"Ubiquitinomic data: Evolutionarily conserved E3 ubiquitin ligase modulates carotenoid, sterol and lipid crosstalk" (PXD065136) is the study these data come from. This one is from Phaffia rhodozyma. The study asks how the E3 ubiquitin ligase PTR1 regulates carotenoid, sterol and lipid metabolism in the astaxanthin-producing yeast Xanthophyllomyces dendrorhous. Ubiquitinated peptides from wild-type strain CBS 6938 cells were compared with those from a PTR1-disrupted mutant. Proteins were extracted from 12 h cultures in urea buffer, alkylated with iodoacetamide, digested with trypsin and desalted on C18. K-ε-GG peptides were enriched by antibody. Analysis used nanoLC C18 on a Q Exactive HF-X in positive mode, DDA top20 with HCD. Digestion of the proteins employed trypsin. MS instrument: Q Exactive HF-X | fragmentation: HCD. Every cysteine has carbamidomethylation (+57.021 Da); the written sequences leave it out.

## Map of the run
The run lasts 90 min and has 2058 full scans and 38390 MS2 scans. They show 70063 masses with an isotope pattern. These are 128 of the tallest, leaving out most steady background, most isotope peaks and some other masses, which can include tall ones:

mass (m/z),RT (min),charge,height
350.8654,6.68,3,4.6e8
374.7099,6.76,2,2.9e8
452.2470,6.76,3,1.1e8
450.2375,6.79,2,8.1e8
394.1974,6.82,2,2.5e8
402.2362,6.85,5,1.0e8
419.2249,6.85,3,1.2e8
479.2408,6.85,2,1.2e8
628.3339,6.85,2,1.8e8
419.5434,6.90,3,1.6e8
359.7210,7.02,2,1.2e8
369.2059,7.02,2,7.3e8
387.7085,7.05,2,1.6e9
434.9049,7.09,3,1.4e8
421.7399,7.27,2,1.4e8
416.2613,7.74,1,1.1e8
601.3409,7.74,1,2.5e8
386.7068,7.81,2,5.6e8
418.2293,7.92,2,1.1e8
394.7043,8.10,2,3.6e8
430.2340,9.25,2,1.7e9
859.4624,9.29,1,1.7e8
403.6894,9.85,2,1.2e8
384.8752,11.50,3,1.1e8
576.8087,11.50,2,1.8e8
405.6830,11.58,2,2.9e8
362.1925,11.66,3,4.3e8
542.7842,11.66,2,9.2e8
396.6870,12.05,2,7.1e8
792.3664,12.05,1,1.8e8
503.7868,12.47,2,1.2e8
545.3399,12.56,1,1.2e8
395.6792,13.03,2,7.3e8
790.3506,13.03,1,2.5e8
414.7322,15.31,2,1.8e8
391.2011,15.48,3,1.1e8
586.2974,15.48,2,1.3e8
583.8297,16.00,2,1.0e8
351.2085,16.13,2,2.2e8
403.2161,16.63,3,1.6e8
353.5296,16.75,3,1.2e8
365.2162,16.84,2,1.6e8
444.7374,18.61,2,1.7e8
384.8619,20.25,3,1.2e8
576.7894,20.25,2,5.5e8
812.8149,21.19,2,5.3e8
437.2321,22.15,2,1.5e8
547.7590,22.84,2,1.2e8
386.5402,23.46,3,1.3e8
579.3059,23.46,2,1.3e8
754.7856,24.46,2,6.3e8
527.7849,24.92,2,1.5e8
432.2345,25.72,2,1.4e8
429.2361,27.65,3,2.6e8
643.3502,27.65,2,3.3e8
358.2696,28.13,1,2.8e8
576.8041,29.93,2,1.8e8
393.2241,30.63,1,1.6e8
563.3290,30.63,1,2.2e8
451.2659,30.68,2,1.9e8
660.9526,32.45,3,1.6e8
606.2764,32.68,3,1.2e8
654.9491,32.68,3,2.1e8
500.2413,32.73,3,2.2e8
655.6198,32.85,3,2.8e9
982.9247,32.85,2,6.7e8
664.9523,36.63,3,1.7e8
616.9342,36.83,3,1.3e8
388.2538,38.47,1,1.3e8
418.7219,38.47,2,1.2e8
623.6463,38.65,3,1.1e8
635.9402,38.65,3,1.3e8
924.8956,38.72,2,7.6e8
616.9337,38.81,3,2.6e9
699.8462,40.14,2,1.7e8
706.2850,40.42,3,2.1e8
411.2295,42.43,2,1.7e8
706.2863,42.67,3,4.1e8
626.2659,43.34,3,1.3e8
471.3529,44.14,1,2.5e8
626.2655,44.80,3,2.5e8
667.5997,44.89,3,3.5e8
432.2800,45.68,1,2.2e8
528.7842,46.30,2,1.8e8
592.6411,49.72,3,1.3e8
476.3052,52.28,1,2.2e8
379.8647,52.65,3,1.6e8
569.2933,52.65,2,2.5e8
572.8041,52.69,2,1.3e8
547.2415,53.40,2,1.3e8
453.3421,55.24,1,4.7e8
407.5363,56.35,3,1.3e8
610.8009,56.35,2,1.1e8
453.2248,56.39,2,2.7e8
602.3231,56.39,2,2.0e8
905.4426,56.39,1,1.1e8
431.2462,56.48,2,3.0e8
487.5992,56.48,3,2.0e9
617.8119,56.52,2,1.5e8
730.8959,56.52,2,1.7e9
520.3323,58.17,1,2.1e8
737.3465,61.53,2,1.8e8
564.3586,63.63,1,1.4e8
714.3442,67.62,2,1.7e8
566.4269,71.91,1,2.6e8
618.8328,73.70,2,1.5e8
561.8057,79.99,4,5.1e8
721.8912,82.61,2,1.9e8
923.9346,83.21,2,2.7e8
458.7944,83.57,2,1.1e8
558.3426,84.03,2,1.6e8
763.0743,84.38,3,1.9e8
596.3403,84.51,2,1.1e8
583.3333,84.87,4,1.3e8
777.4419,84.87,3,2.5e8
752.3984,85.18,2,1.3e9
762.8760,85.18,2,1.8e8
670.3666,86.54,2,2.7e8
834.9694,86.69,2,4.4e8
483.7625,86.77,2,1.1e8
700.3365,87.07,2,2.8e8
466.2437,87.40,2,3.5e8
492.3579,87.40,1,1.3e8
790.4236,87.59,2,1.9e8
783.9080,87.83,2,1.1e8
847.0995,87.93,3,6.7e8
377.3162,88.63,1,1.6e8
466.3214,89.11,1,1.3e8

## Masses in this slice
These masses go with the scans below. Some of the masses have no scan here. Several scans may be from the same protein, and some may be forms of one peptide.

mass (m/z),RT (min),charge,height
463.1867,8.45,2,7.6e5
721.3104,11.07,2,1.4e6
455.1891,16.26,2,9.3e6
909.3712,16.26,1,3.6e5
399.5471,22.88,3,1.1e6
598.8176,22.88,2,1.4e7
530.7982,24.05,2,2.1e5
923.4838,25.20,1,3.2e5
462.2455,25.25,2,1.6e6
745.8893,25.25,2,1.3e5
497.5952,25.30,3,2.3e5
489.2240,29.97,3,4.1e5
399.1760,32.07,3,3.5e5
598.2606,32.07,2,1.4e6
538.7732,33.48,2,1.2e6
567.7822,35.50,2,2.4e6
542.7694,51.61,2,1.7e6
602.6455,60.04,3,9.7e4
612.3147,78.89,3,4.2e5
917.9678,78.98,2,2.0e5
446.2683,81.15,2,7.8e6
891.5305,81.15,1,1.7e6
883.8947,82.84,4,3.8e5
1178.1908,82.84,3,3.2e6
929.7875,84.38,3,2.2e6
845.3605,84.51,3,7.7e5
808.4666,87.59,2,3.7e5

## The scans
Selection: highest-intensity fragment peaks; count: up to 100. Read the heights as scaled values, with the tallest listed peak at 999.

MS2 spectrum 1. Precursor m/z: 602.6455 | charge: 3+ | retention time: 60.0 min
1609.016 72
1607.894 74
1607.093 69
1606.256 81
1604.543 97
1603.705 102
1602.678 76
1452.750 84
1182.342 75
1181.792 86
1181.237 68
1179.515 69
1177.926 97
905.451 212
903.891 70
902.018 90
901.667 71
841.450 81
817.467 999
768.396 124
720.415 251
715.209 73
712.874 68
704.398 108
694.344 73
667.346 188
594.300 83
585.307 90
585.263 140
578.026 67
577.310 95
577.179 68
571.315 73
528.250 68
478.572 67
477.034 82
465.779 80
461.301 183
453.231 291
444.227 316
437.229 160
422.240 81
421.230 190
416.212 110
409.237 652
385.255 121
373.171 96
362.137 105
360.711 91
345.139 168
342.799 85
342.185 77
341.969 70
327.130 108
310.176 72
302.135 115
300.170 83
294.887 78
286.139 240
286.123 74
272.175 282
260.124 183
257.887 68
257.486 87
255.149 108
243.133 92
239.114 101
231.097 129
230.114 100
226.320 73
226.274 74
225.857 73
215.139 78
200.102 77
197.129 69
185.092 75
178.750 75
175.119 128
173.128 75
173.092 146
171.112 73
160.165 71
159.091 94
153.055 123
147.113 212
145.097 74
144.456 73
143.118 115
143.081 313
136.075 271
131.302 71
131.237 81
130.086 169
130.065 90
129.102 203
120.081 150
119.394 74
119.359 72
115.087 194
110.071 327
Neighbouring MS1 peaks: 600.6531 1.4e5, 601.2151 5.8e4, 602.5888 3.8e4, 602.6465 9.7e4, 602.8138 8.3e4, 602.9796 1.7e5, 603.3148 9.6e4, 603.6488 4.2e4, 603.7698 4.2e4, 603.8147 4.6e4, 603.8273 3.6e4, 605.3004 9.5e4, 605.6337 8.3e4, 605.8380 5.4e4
Ion assignments: y1 +R (175.119) | y3 +PI (385.255) | y6 +PTH (720.415) | y6++ (360.711) | y7 +P (817.467) | y7++ (409.237) | y8++ +L (465.779) | b2 +AA (143.081) | b3 +S (230.114) | b4 +D (345.139) | b4-H2O (327.130) | a2 (115.087) | int(DVA) (286.139) | int(SDV) (302.135) | int(MTE) (362.137) | int(ASDV) (373.171) | Imm-H (110.071)
Match: AASDVAMTELPPTHPIR [high, 99%]
Source protein: a variant or close relative of 14-3-3 protein (A0A0F7STT2, Phaffia rhodozyma)

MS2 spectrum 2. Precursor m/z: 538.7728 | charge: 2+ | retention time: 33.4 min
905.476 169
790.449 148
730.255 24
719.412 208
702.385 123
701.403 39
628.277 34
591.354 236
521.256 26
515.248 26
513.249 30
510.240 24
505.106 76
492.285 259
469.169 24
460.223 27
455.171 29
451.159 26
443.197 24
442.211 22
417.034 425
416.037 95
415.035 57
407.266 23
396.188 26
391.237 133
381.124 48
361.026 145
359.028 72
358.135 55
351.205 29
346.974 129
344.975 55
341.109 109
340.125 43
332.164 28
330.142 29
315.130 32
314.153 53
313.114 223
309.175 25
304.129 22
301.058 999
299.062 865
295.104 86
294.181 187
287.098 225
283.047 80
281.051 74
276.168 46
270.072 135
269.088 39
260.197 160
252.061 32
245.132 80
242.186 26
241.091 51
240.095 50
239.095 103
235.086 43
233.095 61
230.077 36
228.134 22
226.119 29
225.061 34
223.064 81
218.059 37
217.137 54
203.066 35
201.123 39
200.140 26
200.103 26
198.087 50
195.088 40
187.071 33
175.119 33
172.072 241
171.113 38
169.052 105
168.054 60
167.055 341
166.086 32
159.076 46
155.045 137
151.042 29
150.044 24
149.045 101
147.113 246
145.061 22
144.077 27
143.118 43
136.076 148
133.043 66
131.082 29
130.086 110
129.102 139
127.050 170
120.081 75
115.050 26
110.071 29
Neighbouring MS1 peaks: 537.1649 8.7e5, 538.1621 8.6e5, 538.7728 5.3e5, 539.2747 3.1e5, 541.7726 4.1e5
Ion assignments: y1 +K (147.113) | y2 +I (260.197) | y3 +M (391.237) | y4 +T (492.285) | y5 +V (591.354) | y6 +Q (719.412) | y7 +A (790.449) | y8 +D (905.476) | b2 +GN (172.072) | b3 +D (287.098) | b4 +A (358.135) | y1-H2O (129.102) | y1-NH3 (130.086) | y2-H2O (242.186) | y6-H2O (701.403) | y6-NH3 (702.385) | y6-H2O++ (351.205) | b2-NH3 (155.045) | b3-H2O (269.088) | b3-NH3 (270.072) | b4-H2O (340.125) | b4-NH3 (341.109) | b5-NH3 (469.169) | a2 (144.077) | a4 (330.142) | int(VTM-H2O) (314.153) | int(DAQ) (315.130) | int(VTM) (332.164) | int(QVTM) (460.223)
Match: GNDAQVTMIK [high, 99%]
Source protein: 14-3-3 protein (A0A0F7STT2, Phaffia rhodozyma)

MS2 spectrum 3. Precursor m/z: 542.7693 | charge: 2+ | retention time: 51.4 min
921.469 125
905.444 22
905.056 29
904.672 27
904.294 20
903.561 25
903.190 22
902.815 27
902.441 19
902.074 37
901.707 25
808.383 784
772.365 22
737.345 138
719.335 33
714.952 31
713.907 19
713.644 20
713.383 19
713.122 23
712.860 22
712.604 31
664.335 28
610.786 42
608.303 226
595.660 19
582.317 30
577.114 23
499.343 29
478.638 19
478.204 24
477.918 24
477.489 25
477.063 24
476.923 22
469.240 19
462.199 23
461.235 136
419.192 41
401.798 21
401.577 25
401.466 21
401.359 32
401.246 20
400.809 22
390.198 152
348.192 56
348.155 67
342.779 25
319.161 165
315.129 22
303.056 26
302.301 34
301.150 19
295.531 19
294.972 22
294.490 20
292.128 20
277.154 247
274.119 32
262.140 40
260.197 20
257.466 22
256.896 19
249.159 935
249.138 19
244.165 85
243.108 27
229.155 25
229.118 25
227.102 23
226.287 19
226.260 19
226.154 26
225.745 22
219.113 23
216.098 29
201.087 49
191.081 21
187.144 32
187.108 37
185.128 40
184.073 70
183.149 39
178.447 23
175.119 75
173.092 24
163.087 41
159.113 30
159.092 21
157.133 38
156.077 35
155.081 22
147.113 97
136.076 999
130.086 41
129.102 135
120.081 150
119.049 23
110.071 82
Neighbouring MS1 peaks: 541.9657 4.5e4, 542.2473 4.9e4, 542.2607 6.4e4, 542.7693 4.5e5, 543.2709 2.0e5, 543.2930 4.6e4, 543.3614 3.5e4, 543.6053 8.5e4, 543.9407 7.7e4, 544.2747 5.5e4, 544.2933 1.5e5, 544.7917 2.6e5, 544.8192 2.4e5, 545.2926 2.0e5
Ion assignments: y1 +K (147.113) | y2 +D (262.140) | y3 +G (319.161) | y4 +A (390.198) | y5 +A (461.235) | y6 +F (608.303) | y7 +E (737.345) | y8 +A (808.383) | y9 +L (921.469) | b2 +YL (277.154) | b3 +A (348.192) | y1-H2O (129.102) | y1-NH3 (130.086) | y3-H2O (301.150) | y7-H2O (719.335) | a2 (249.159) | int(LA-CO) (157.133) | int(AE-CO) (173.092) | int(LA) (185.128) | int(AE) (201.087) | int(FA) (219.113) | int(AAGD) (315.129) | int(AEF) (348.155) | int(AEFA) (419.192) | Imm-F (120.081) | Imm-Y (136.076)
Match: YLAEFAAGDK [high, 99%]
Source protein: a variant or close relative of 14-3-3 protein (A0A0F7STT2, Phaffia rhodozyma)

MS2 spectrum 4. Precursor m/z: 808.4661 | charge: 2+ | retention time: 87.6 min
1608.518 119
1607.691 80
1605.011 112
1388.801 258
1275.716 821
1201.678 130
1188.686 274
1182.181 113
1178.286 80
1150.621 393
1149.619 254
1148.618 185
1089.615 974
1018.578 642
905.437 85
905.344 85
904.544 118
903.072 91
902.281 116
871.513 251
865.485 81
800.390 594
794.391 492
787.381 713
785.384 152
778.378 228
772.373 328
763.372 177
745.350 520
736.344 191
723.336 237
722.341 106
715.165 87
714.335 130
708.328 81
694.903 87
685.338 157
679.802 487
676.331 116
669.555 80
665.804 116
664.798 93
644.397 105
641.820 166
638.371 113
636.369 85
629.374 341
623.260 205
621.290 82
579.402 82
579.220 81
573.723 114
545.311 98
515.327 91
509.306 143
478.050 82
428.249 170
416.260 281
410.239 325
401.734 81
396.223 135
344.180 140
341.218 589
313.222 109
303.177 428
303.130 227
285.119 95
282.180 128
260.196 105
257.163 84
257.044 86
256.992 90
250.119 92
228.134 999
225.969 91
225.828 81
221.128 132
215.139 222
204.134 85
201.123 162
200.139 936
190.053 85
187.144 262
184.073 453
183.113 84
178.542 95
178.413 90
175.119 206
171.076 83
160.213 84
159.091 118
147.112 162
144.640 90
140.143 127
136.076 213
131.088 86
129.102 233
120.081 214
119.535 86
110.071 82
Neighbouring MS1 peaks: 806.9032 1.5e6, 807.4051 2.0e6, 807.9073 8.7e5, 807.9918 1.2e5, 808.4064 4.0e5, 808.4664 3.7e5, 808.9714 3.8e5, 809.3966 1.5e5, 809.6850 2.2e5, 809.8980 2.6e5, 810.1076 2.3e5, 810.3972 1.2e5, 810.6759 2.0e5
Ion assignments: y1 +R (175.119) | y3 +GA (303.177) | y4 +I (416.260) | y5 +V (515.327) | y6 +N (629.374) | y7 +K[GG] (871.513) | y8 +F (1018.578) | y9 +A (1089.615) | y9++ (545.311) | y10 +V (1188.686) | y11 +S (1275.716) | y12 +L (1388.801) | y12++ (694.903) | b2 +NL (228.134) | b3 +L (341.218) | b4 +S (428.249) | b4-H2O (410.239) | b5-H2O (509.306) | a2 (200.139) | a3 (313.222) | Imm-F (120.081)
Match: NLLSVAFK[GG]NVIGAR [high, 99%]
Source protein: 14-3-3 protein (A0A0F7STT2, Phaffia rhodozyma)

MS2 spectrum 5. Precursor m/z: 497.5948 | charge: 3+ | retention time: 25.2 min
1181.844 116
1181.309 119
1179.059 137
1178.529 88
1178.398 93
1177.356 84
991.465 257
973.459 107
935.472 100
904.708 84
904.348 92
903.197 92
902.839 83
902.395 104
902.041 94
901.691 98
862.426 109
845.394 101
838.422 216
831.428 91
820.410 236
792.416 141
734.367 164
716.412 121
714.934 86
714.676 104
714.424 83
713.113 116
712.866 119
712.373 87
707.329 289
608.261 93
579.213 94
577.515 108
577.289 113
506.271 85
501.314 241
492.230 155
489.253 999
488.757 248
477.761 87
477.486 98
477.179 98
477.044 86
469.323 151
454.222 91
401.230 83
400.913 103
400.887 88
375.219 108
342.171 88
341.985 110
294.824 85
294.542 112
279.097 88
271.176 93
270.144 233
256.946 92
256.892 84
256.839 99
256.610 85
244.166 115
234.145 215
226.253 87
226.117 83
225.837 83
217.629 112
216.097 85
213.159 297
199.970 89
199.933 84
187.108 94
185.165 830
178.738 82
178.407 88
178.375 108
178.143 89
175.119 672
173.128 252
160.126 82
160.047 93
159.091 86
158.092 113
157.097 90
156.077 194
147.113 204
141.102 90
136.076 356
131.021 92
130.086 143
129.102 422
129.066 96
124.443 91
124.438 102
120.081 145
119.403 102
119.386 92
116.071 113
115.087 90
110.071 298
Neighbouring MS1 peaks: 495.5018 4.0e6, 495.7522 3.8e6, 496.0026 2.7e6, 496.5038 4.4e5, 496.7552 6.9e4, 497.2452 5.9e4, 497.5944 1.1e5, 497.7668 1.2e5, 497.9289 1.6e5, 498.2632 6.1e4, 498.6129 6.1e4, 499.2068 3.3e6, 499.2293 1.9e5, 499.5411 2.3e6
Ion assignments: y1 +K (147.113) | y2 +S (234.145) | y4 +EE (492.230) | y5 +K[GG] (734.367) | y6 +Q (862.426) | y7 +E (991.465) | b2 +IV (213.159) | y1-H2O (129.102) | y1-NH3 (130.086) | y6-NH3 (845.394) | y7-H2O (973.459) | a2 (185.165)
Match: IVSSIEQK[GG]EESK [high, 99%]
Source protein: 14-3-3 protein (A0A0F7STT2, Phaffia rhodozyma)
Another precursor seems to contribute: RACYGVLR, 2+, precursor 497.77. Ions: y1 (175.119) | b5 (608.261) | b6 (707.329) | b7 (820.410) | y7 (838.422)

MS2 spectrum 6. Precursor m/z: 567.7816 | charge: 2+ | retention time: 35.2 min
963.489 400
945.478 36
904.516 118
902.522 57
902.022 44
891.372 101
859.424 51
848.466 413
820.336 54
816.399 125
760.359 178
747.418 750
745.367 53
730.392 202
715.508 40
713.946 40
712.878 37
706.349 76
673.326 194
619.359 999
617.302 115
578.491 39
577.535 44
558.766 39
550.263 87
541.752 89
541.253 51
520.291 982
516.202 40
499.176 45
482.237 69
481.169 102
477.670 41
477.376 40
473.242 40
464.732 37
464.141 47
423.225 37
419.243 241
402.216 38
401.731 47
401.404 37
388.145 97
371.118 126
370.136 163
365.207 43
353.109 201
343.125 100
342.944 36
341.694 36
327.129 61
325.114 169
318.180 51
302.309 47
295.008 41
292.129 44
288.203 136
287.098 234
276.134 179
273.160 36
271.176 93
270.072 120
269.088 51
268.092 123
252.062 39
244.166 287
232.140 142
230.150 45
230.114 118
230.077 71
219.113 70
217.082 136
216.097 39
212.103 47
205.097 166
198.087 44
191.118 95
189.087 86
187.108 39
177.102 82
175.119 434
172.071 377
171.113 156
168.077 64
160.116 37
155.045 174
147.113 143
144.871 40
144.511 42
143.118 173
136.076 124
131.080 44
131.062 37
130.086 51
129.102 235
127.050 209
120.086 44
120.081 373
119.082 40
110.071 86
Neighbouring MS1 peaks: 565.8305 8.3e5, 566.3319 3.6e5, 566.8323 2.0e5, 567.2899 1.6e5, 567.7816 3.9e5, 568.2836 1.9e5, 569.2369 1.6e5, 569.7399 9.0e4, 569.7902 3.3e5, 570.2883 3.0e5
Ion assignments: y1 +R (175.119) | y2 +I (288.203) | y3 +M (419.243) | y4 +T (520.291) | y5 +V (619.359) | y6 +Q (747.418) | y7 +T (848.466) | y8 +D (963.489) | b2 +GN (172.071) | b3 +D (287.098) | b4 +T (388.145) | b5 +Q (516.202) | y2-NH3 (271.176) | y3-NH3 (402.216) | y6-NH3 (730.392) | y6-H2O++ (365.207) | y8-H2O (945.478) | y8-H2O++ (473.242) | b2-NH3 (155.045) | b3-H2O (269.088) | b3-NH3 (270.072) | b4-H2O (370.136) | b4-NH3 (371.118) | b5-NH3 (499.176) | int(DT-CO) (189.087) | int(TQ-H2O) (212.103) | int(DT) (217.082) | int(ND) (230.077) | int(TQ) (230.114)
Match: GNDTQVTMIR [high, 99%]
Source protein: a variant or close relative of 14-3-3 protein (A0A0F7STT2, Phaffia rhodozyma)

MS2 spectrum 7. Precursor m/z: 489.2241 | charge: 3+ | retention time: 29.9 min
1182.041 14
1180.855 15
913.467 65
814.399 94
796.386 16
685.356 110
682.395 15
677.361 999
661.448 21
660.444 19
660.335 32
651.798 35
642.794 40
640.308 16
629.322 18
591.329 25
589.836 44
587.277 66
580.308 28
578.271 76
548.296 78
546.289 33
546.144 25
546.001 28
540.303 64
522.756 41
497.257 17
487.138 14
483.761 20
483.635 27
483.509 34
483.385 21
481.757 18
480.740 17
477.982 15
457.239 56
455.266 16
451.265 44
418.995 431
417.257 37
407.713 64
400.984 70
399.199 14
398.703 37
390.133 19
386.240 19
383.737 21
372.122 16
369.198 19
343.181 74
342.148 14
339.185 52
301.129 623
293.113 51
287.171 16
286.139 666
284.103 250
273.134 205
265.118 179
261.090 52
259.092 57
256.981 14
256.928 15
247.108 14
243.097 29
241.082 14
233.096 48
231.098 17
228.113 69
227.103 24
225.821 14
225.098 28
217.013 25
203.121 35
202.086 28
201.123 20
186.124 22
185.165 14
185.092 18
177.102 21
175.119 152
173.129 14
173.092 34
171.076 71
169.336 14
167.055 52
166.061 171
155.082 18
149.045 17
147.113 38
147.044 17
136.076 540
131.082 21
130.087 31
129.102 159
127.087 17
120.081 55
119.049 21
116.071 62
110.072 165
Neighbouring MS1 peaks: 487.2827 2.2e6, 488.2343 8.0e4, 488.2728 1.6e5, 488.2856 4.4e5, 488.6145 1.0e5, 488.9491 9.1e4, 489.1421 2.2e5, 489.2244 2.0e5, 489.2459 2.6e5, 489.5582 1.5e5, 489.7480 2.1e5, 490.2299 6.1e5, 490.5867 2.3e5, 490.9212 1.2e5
Ion assignments: y1 +R (175.119) | y2 +K[GG] (417.257) | y3 +M (548.296) | y4 +H (685.356) | y4++ (343.181) | y5 +E (814.399) | y6 +V (913.467) | y6++ (457.239) | y7++ +M (522.756) | y8++ +E (587.277) | y9++ +E (651.798) | b2 +YE (293.113) | y5-H2O (796.386) | y8-H2O++ (578.271) | y9-H2O++ (642.794) | a2 (265.118) | int(EEM-H2O) (372.122) | int(EEM) (390.133) | Imm-H (110.072) | Imm-Y (136.076)
Match: YEEMVEHMK[GG]R [high, 99%]
Source protein: a variant or close relative of 14-3-3 protein (A0A0F7STT2, Phaffia rhodozyma)

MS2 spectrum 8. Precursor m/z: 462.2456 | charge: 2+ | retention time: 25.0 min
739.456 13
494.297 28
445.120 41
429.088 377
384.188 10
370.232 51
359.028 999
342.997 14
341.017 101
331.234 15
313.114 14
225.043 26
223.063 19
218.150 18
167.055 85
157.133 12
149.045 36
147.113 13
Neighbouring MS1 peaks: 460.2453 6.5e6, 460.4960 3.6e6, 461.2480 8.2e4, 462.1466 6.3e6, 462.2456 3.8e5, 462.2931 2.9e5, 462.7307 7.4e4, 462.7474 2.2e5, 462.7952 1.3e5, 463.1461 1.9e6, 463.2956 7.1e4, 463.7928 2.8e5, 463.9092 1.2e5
Ion assignments: y1 +K (147.113) | y2 +A (218.150) | y3 +L (331.234) | y4 +Y (494.297) | b3-H2O (313.114)
Match: ESNVYLAK [fairly high, 90%]
Source protein: 14-3-3 protein (A0A0F7STT2, Phaffia rhodozyma)

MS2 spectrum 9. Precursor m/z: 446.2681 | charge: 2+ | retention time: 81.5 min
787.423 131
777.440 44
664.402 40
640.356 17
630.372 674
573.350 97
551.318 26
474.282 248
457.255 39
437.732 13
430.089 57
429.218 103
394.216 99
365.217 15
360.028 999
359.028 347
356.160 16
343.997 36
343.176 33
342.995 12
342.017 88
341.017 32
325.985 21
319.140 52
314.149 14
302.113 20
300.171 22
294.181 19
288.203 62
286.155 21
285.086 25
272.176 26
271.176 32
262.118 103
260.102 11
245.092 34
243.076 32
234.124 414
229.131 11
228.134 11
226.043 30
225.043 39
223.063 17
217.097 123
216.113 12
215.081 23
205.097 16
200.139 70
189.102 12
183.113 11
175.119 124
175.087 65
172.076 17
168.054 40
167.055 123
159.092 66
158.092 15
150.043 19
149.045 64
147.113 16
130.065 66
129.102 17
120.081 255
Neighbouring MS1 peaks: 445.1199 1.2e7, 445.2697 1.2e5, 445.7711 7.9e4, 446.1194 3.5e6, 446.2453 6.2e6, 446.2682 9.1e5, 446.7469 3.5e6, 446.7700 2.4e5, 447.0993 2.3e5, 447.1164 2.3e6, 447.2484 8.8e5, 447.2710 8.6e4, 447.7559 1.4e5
Compared with scan 4, this peptide measures about 724.40 Da lighter. The peaks in common include that scan's b2. Shifted by that mass: scan 4's y7 to 147.113 (y1 here), y8 to 294.181 (y2 here), y9 to 365.217 (y3 here), y11 to 551.318 (y5 here), y12 to 664.402 (y6 here).
Ion assignments: y1 +K (147.113) | y2 +F (294.181) | y3 +A (365.217) | y5 +SV (551.318) | y6 +L (664.402) | b2 +NL (228.134) | y1-H2O (129.102) | a2 (200.139) | Imm-F (120.081)
Match: NLLSVAFK [fairly high, 90%]
Source protein: 14-3-3 protein (A0A0F7STT2, Phaffia rhodozyma)
Another precursor seems to contribute: NFGVWLR, 2+, precursor 446.25. Ions: y1 (175.119) | b2 (262.118) | y2 (288.203) | b3 (319.140) | y3 (474.282) | y4 (573.350) | y5 (630.372) | y6 (777.440)

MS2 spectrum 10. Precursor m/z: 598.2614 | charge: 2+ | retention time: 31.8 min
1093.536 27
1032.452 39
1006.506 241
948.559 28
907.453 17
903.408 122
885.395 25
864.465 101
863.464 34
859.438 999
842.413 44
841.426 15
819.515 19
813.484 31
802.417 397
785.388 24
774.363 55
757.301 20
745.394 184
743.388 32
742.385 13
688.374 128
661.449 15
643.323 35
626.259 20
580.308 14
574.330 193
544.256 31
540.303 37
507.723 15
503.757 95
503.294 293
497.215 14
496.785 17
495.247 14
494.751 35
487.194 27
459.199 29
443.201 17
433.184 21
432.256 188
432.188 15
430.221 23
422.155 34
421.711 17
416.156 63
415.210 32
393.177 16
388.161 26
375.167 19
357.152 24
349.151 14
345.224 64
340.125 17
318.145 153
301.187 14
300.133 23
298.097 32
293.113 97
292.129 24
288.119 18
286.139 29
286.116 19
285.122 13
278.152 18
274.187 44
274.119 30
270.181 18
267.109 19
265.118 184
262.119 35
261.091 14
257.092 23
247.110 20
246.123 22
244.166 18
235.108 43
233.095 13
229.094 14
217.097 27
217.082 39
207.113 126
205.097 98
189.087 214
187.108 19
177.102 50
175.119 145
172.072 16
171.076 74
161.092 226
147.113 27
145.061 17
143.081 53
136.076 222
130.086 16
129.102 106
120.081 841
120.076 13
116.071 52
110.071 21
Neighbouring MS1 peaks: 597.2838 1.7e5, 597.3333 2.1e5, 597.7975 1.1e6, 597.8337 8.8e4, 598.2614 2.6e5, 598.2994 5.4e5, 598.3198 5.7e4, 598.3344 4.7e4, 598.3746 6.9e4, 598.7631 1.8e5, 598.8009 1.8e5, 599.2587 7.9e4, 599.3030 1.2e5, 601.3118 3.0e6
Compared with scan 7, this peptide measures about 270.14 Da lighter. Shared peaks include scan 7's b2. Moved by the same mass: scan 7's y2 to 147.113 (y1 here), y3 to 278.152 (y2 here), y4 to 415.210 (y3 here), y5 to 544.256 (y4 here), y6 to 643.323 (y5 here).
Ion assignments: y1 +K (147.113) | y2 +M (278.152) | y3 +H (415.210) | y4 +E (544.256) | y5 +V (643.323) | y6 +M (774.363) | y7 +E (903.408) | y8 +E (1032.452) | b2 +YE (293.113) | b3 +E (422.155) | y1-H2O (129.102) | y1-NH3 (130.086) | y7-H2O (885.395) | y7-H2O++ (443.201) | y8-H2O++ (507.723) | a2 (265.118) | Imm-H (110.071) | Imm-Y (136.076)
Match: YEEMVEHMK [fairly high, 90%]
Source protein: a variant or close relative of 14-3-3 protein (A0A0F7STT2, Phaffia rhodozyma)
Another precursor seems to contribute: TSFGGGNAASAVR, 2+, precursor 597.80. Ions: y1 (175.119) | b2 (189.087) | y2 (274.187) | y3 (345.224) | b4 (393.177) | y4 (432.256) | y5 (503.294) | y6 (574.330) | y7 (688.374) | y8 (745.394) | y9 (802.417) | y10 (859.438) | y11 (1006.506) | y12 (1093.536)

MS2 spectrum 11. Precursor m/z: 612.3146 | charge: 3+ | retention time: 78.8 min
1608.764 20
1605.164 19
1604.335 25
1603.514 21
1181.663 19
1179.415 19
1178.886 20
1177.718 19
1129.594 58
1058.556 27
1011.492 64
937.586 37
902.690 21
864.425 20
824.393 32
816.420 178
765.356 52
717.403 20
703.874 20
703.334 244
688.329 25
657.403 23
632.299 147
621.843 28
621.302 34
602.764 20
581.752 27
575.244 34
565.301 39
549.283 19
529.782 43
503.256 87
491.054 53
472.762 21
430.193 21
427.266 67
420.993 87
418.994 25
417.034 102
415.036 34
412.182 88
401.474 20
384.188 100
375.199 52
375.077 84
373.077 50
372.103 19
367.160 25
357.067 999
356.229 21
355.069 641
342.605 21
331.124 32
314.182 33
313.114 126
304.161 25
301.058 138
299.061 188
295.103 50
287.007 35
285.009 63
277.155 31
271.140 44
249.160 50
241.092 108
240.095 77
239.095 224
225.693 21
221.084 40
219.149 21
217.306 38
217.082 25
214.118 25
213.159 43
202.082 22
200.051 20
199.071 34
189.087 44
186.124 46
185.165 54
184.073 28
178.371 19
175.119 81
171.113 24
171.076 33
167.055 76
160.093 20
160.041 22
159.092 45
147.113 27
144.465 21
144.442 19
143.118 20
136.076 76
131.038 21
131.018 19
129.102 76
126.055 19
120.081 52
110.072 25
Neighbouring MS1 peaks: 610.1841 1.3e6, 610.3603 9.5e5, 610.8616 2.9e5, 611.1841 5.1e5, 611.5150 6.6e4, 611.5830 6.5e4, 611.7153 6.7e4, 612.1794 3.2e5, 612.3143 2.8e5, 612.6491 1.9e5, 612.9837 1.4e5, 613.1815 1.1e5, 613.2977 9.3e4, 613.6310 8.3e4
Ion assignments: y1 +R (175.119) | y2 +E (304.161) | y3 +A (375.199) | y4 +Q (503.256) | y5 +E (632.299) | y6 +A (703.334) | y7 +L (816.420) | y8 +K[GG] (1058.556) | y8++ (529.782) | y9 +A (1129.594) | y9++ (565.301) | y10++ +L (621.843) | b2 +ES (217.082) | b3 +N (331.124) | b4 +V (430.193) | b2-H2O (199.071) | b3-H2O (313.114) | b4-H2O (412.182) | b5-H2O (575.244) | b6-H2O (688.329) | a2 (189.087) | int(LAK[GG]) (427.266) | Imm-Y (136.076)
Match: ESNVYLAK[GG]LAEQAER [high, 99%]
Source protein: 14-3-3 protein (A0A0F7STT2, Phaffia rhodozyma)

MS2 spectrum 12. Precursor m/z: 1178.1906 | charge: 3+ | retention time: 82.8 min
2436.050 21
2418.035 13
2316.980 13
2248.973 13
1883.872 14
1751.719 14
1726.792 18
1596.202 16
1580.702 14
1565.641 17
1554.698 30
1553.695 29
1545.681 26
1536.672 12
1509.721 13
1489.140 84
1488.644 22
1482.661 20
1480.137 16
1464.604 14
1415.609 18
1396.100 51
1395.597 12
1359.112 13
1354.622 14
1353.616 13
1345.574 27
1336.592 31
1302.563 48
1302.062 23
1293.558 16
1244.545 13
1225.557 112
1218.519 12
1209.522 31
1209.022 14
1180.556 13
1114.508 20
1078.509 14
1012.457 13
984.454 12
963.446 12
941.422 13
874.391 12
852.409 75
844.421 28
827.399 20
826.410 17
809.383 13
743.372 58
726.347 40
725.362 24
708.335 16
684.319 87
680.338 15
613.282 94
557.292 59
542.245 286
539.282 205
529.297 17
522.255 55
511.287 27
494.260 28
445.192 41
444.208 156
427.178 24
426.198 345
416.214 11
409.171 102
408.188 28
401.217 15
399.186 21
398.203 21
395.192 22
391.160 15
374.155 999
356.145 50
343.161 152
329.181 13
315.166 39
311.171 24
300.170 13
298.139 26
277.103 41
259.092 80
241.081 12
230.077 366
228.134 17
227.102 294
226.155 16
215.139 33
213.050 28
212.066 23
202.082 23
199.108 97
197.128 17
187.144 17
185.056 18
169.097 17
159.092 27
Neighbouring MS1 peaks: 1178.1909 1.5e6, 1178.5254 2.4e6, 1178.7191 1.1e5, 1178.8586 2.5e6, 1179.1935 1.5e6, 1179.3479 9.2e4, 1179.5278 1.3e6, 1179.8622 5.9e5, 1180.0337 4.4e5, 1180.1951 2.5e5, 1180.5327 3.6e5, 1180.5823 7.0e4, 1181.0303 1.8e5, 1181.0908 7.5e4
Ion assignments: y2 +EE (277.103) | y3 +P (374.155) | y4 +A (445.192) | y5 +P (542.245) | y6 +A (613.282) | y11 (1225.557) | y12 +Q (1353.616) | y13 +E (1482.661) | y14 +A (1553.695) | y24++ (1395.597) | y25++ +W (1488.644) | b2 +DN (230.077) | b3 +L (343.161) | b4 +T (444.208) | b5 +L (557.292) | b6 +W (743.372) | b7 +T (844.421) | y2-H2O (259.092) | y3-H2O (356.145) | y12-NH3 (1336.592) | y14-NH3 (1536.672) | b2-H2O (212.066) | b2-NH3 (213.050) | b4-H2O (426.198) | b4-NH3 (427.178) | b5-H2O (539.282) | b6-H2O (725.362) | b6-NH3 (726.347) | b7-H2O (826.410) | b7-NH3 (827.399) | a2 (202.082) | a3 (315.166) | a4 (416.214) | a5 (529.297) | int(AP) (169.097) | int(LT-CO) (187.144) | int(LT-H2O) (197.128) | int(PE-CO) (199.108) | int(LT) (215.139) | int(PK) (226.155) | int(PE) (227.102) | int(NL) (228.134) | int(EAP) (298.139) | int(LW) (300.170) | int(NLT-H2O) (311.171) | int(NLT) (329.181) | int(PAPE) (395.192) | int(TLW) (401.217) | int(PKEEEA) (684.319) | Imm-W (159.092) | y12 isotope (1354.622) | y14 isotope (1554.698)
Match: DNLTLWTSDMQESESK[GG]AEQPKEEEAPAPEE [high, 99%]
Source protein: a variant or close relative of 14-3-3 protein (A0A0F7STT2, Phaffia rhodozyma)

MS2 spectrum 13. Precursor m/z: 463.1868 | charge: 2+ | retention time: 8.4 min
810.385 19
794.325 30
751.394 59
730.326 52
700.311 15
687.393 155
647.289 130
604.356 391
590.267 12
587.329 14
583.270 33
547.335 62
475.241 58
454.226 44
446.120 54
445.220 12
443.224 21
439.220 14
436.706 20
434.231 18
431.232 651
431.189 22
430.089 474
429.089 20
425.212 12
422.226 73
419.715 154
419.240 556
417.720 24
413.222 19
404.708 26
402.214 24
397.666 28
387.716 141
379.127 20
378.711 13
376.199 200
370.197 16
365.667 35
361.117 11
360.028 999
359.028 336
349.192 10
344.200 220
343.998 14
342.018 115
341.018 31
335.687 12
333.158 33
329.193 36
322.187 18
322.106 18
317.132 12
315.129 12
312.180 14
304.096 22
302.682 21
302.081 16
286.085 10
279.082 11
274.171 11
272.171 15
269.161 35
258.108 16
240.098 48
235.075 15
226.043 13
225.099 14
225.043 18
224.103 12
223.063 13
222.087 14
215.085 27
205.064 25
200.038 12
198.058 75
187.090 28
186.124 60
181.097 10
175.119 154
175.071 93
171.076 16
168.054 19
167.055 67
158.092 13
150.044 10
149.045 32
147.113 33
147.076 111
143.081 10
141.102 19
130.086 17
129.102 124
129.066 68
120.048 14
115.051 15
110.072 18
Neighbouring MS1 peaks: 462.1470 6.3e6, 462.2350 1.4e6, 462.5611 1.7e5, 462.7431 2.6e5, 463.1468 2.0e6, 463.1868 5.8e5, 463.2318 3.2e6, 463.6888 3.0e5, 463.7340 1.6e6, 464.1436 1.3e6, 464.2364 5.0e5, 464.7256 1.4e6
Ion assignments: y1 +R (175.119) | y2 +H (312.180) | y3 +Y (475.241) | y4 +D (590.267) | y5 +G (647.289) | y6 +M[Oxidation] (794.325) | y6++ (397.666) | b2 +MM[Oxidation] (279.082) | y1-NH3 (158.092) | y6-CH4SO (730.326) | y6-CH4SO++ (365.667) | b2-CH4SO (215.085) | precursor-CH4SO++ (431.189) | Imm-H (110.072)
Match: MM[Oxidation]GDYHR [fairly high, 90%]
Source protein: 14-3-3 protein (A0A0F7STT2, Phaffia rhodozyma)
Another precursor seems to contribute: SSM[Oxidation]GKPFR, 2+, precursor 463.23. Ions: b2 (175.071) | b3 (322.106) | y2 (322.187) | b4 (379.127) | y3 (419.240) | y4 (547.335) | y5 (604.356) | y6 (751.394)

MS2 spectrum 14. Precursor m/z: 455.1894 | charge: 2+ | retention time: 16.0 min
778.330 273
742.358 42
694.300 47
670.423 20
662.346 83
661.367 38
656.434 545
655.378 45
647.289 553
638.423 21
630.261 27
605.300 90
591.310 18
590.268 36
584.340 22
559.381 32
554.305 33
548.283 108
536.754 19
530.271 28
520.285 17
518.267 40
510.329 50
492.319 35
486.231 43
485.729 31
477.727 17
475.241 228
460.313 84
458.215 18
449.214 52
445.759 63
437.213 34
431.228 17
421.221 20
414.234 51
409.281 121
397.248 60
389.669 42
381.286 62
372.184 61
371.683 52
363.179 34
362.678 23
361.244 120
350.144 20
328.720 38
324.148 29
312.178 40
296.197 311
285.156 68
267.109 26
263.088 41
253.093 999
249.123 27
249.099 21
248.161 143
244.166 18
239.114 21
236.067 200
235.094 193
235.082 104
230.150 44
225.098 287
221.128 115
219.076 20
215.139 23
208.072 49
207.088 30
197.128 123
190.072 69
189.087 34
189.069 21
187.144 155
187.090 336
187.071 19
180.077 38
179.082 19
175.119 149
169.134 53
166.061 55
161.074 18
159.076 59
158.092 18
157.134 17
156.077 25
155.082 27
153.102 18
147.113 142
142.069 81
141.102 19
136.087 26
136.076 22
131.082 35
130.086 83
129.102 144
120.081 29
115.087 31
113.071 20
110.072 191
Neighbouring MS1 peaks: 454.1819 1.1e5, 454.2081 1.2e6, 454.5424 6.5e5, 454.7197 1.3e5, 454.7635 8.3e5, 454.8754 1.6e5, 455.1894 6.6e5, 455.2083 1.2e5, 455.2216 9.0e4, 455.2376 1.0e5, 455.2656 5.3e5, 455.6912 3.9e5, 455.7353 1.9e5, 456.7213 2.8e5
Relative to scan 13, the neutral mass is about 15.99 Da lighter. Shared peaks include scan 13's y1, y2, y3, y4 and y5. Moved by the same mass, divided by the ion's charge: that scan's b2 to 263.088, y6 to 778.330, y6++ to 389.669.
Ion assignments: y1 +R (175.119) | y2 +H (312.178) | y3 +Y (475.241) | y4 +D (590.268) | y5 +G (647.289) | y5++ (324.148) | y6 +M (778.330) | y6++ (389.669) | b2 +MM (263.088) | y1-NH3 (158.092) | y3-NH3 (458.215) | y5-NH3 (630.261) | a2 (235.094) | Imm-H (110.072) | Imm-Y (136.076)
Match: MMGDYHR [high, 99%]
Source protein: 14-3-3 protein (A0A0F7STT2, Phaffia rhodozyma)
Another precursor seems to contribute: DHPVVITK, 2+, precursor 454.76. Ions: y1 (147.113) | y2 (248.161) | b2 (253.093) | b3 (350.144) | y3 (361.244) | b4 (449.214) | y4 (460.313) | b5 (548.283) | y5 (559.381) | y6 (656.434) | b6 (661.367)

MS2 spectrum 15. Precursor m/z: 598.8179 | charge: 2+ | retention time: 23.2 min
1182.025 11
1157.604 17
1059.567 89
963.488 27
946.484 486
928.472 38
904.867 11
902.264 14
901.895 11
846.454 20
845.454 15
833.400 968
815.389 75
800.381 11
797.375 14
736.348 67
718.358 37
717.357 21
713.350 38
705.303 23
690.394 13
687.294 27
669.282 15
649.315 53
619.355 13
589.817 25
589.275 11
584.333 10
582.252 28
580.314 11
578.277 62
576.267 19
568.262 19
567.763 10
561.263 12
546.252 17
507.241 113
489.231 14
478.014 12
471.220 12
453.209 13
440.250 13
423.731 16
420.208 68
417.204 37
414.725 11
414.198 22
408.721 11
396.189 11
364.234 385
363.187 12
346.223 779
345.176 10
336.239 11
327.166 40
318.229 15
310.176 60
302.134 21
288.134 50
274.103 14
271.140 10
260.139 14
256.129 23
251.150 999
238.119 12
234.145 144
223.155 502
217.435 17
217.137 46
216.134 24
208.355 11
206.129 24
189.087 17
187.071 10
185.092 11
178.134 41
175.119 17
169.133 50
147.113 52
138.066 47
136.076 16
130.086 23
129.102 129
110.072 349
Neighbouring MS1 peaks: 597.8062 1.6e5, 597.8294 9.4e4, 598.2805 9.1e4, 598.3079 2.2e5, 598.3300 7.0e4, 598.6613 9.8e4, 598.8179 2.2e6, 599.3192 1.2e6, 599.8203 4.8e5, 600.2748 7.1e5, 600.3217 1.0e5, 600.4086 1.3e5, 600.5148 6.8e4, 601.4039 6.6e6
Ion assignments: y1 +K (147.113) | y2 +S (234.145) | y3 +E (363.187) | y4 +G (420.208) | y5 +S (507.241) | y6 +A (578.277) | y7 +A (649.315) | y8 +S (736.348) | y9 +P (833.400) | y9++ (417.204) | y10 +I (946.484) | y11 +L (1059.567) | b2 +HL (251.150) | b3 +I (364.234) | b6 +PSA (619.355) | b7 +A (690.394) | b10 +SGE (963.488) | y1-H2O (129.102) | y1-NH3 (130.086) | y2-H2O (216.134) | y3-H2O (345.176) | y5-H2O (489.231) | y9-H2O (815.389) | y10-H2O (928.472) | b3-H2O (346.223) | b9-H2O++ (408.721) | a2 (223.155) | a3 (336.239) | precursor-H2O++ (589.817) | int(PS) (185.092) | int(GE) (187.071) | int(PSA-H2O) (238.119) | int(PSA) (256.129) | int(SGE) (274.103) | int(PSAA) (327.166) | int(PSAAS) (414.198) | int(PSAASG) (471.220) | Imm-H (110.072)
Match: HLIPSAASGESK [high, 99%]
Source protein: 14-3-3 protein (A0A0F7STT2, Phaffia rhodozyma)

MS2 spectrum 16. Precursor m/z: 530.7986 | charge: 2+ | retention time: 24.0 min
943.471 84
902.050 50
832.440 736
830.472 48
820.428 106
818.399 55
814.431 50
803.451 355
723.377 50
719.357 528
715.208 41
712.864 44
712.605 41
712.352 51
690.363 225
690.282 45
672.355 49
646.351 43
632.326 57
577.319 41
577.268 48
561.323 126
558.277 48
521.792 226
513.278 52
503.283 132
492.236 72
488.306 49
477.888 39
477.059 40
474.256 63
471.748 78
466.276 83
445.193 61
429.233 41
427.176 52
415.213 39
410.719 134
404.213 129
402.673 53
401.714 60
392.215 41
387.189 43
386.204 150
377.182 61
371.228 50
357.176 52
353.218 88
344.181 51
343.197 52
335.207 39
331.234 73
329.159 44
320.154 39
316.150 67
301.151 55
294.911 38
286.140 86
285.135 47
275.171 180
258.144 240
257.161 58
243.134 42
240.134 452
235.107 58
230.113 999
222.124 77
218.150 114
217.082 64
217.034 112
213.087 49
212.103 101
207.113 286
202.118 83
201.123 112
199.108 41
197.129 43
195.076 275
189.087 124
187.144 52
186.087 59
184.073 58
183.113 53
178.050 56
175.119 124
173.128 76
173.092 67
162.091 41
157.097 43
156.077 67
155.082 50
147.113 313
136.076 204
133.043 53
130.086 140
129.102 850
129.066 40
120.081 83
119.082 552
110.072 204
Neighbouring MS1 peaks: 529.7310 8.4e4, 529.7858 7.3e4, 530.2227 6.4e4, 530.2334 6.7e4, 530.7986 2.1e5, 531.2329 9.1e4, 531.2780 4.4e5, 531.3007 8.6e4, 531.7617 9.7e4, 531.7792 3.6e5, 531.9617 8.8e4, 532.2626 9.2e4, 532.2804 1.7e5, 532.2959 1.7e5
Ion assignments: y1 +K (147.113) | y2 +A (218.150) | y3 +L (331.234) | y5 +TE (561.323) | y6 +E (690.363) | y7 +I (803.451) | y8++ +K (466.276) | b2 +EK (258.144) | b3 +I (371.228) | y1-H2O (129.102) | y1-NH3 (130.086) | y2-NH3 (201.123) | y6-H2O (672.355) | b2-H2O (240.134) | b3-H2O (353.218) | b6-H2O (712.352) | precursor-H2O++ (521.792) | int(IET) (344.181)
Match: EKIETELAK [high, 99%]
Source protein: a variant or close relative of 14-3-3 protein (A0A0F7STT2, Phaffia rhodozyma)
Another precursor seems to contribute: TQLSEVEQK, 2+, precursor 531.28. Ions: b2 (230.113) | y2 (275.171) | b3 (343.197) | y3 (404.213) | y4 (503.283) | y5 (632.326) | y6 (719.357) | y7 (832.440)

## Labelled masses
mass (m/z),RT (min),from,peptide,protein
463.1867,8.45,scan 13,MM[Oxidation]GDYHR,14-3-3 protein (A0A0F7STT2)
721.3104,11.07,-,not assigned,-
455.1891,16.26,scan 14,MMGDYHR,14-3-3 protein (A0A0F7STT2)
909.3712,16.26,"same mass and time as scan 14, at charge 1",MMGDYHR,14-3-3 protein (A0A0F7STT2)
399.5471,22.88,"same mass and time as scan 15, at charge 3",HLIPSAASGESK,14-3-3 protein (A0A0F7STT2)
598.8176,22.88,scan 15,HLIPSAASGESK,14-3-3 protein (A0A0F7STT2)
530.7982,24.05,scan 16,EKIETELAK,a variant or close relative of 14-3-3 protein (A0A0F7STT2)
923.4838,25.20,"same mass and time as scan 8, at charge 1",ESNVYLAK,14-3-3 protein (A0A0F7STT2)
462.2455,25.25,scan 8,ESNVYLAK,14-3-3 protein (A0A0F7STT2)
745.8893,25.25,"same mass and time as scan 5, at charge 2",IVSSIEQK[GG]EESK,14-3-3 protein (A0A0F7STT2)
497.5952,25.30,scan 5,IVSSIEQK[GG]EESK,14-3-3 protein (A0A0F7STT2)
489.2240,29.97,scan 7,YEEMVEHMK[GG]R,a variant or close relative of 14-3-3 protein (A0A0F7STT2)
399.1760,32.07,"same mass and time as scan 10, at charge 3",YEEMVEHMK,a variant or close relative of 14-3-3 protein (A0A0F7STT2)
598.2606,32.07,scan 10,YEEMVEHMK,a variant or close relative of 14-3-3 protein (A0A0F7STT2)
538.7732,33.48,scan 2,GNDAQVTMIK,14-3-3 protein (A0A0F7STT2)
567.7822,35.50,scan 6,GNDTQVTMIR,a variant or close relative of 14-3-3 protein (A0A0F7STT2)
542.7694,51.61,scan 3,YLAEFAAGDK,a variant or close relative of 14-3-3 protein (A0A0F7STT2)
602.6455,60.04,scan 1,AASDVAMTELPPTHPIR,a variant or close relative of 14-3-3 protein (A0A0F7STT2)
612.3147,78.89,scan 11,ESNVYLAK[GG]LAEQAER,14-3-3 protein (A0A0F7STT2)
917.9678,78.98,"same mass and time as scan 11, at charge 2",ESNVYLAK[GG]LAEQAER,14-3-3 protein (A0A0F7STT2)
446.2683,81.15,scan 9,NLLSVAFK,14-3-3 protein (A0A0F7STT2)
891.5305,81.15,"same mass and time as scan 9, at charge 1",NLLSVAFK,14-3-3 protein (A0A0F7STT2)
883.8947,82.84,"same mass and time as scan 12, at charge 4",DNLTLWTSDMQESESK[GG]AEQPKEEEAPAPEE,a variant or close relative of 14-3-3 protein (A0A0F7STT2)
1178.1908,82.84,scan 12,DNLTLWTSDMQESESK[GG]AEQPKEEEAPAPEE,a variant or close relative of 14-3-3 protein (A0A0F7STT2)
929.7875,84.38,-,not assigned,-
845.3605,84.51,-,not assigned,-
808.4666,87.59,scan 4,NLLSVAFK[GG]NVIGAR,14-3-3 protein (A0A0F7STT2)

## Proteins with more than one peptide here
- Scans 1, 2, 3, 4, 5, 6, 7, 8, 9, 10, 11, 12, 13, 14, 15 and 16: 15 peptides of 14-3-3 protein (A0A0F7STT2, Phaffia rhodozyma) or of its close relatives.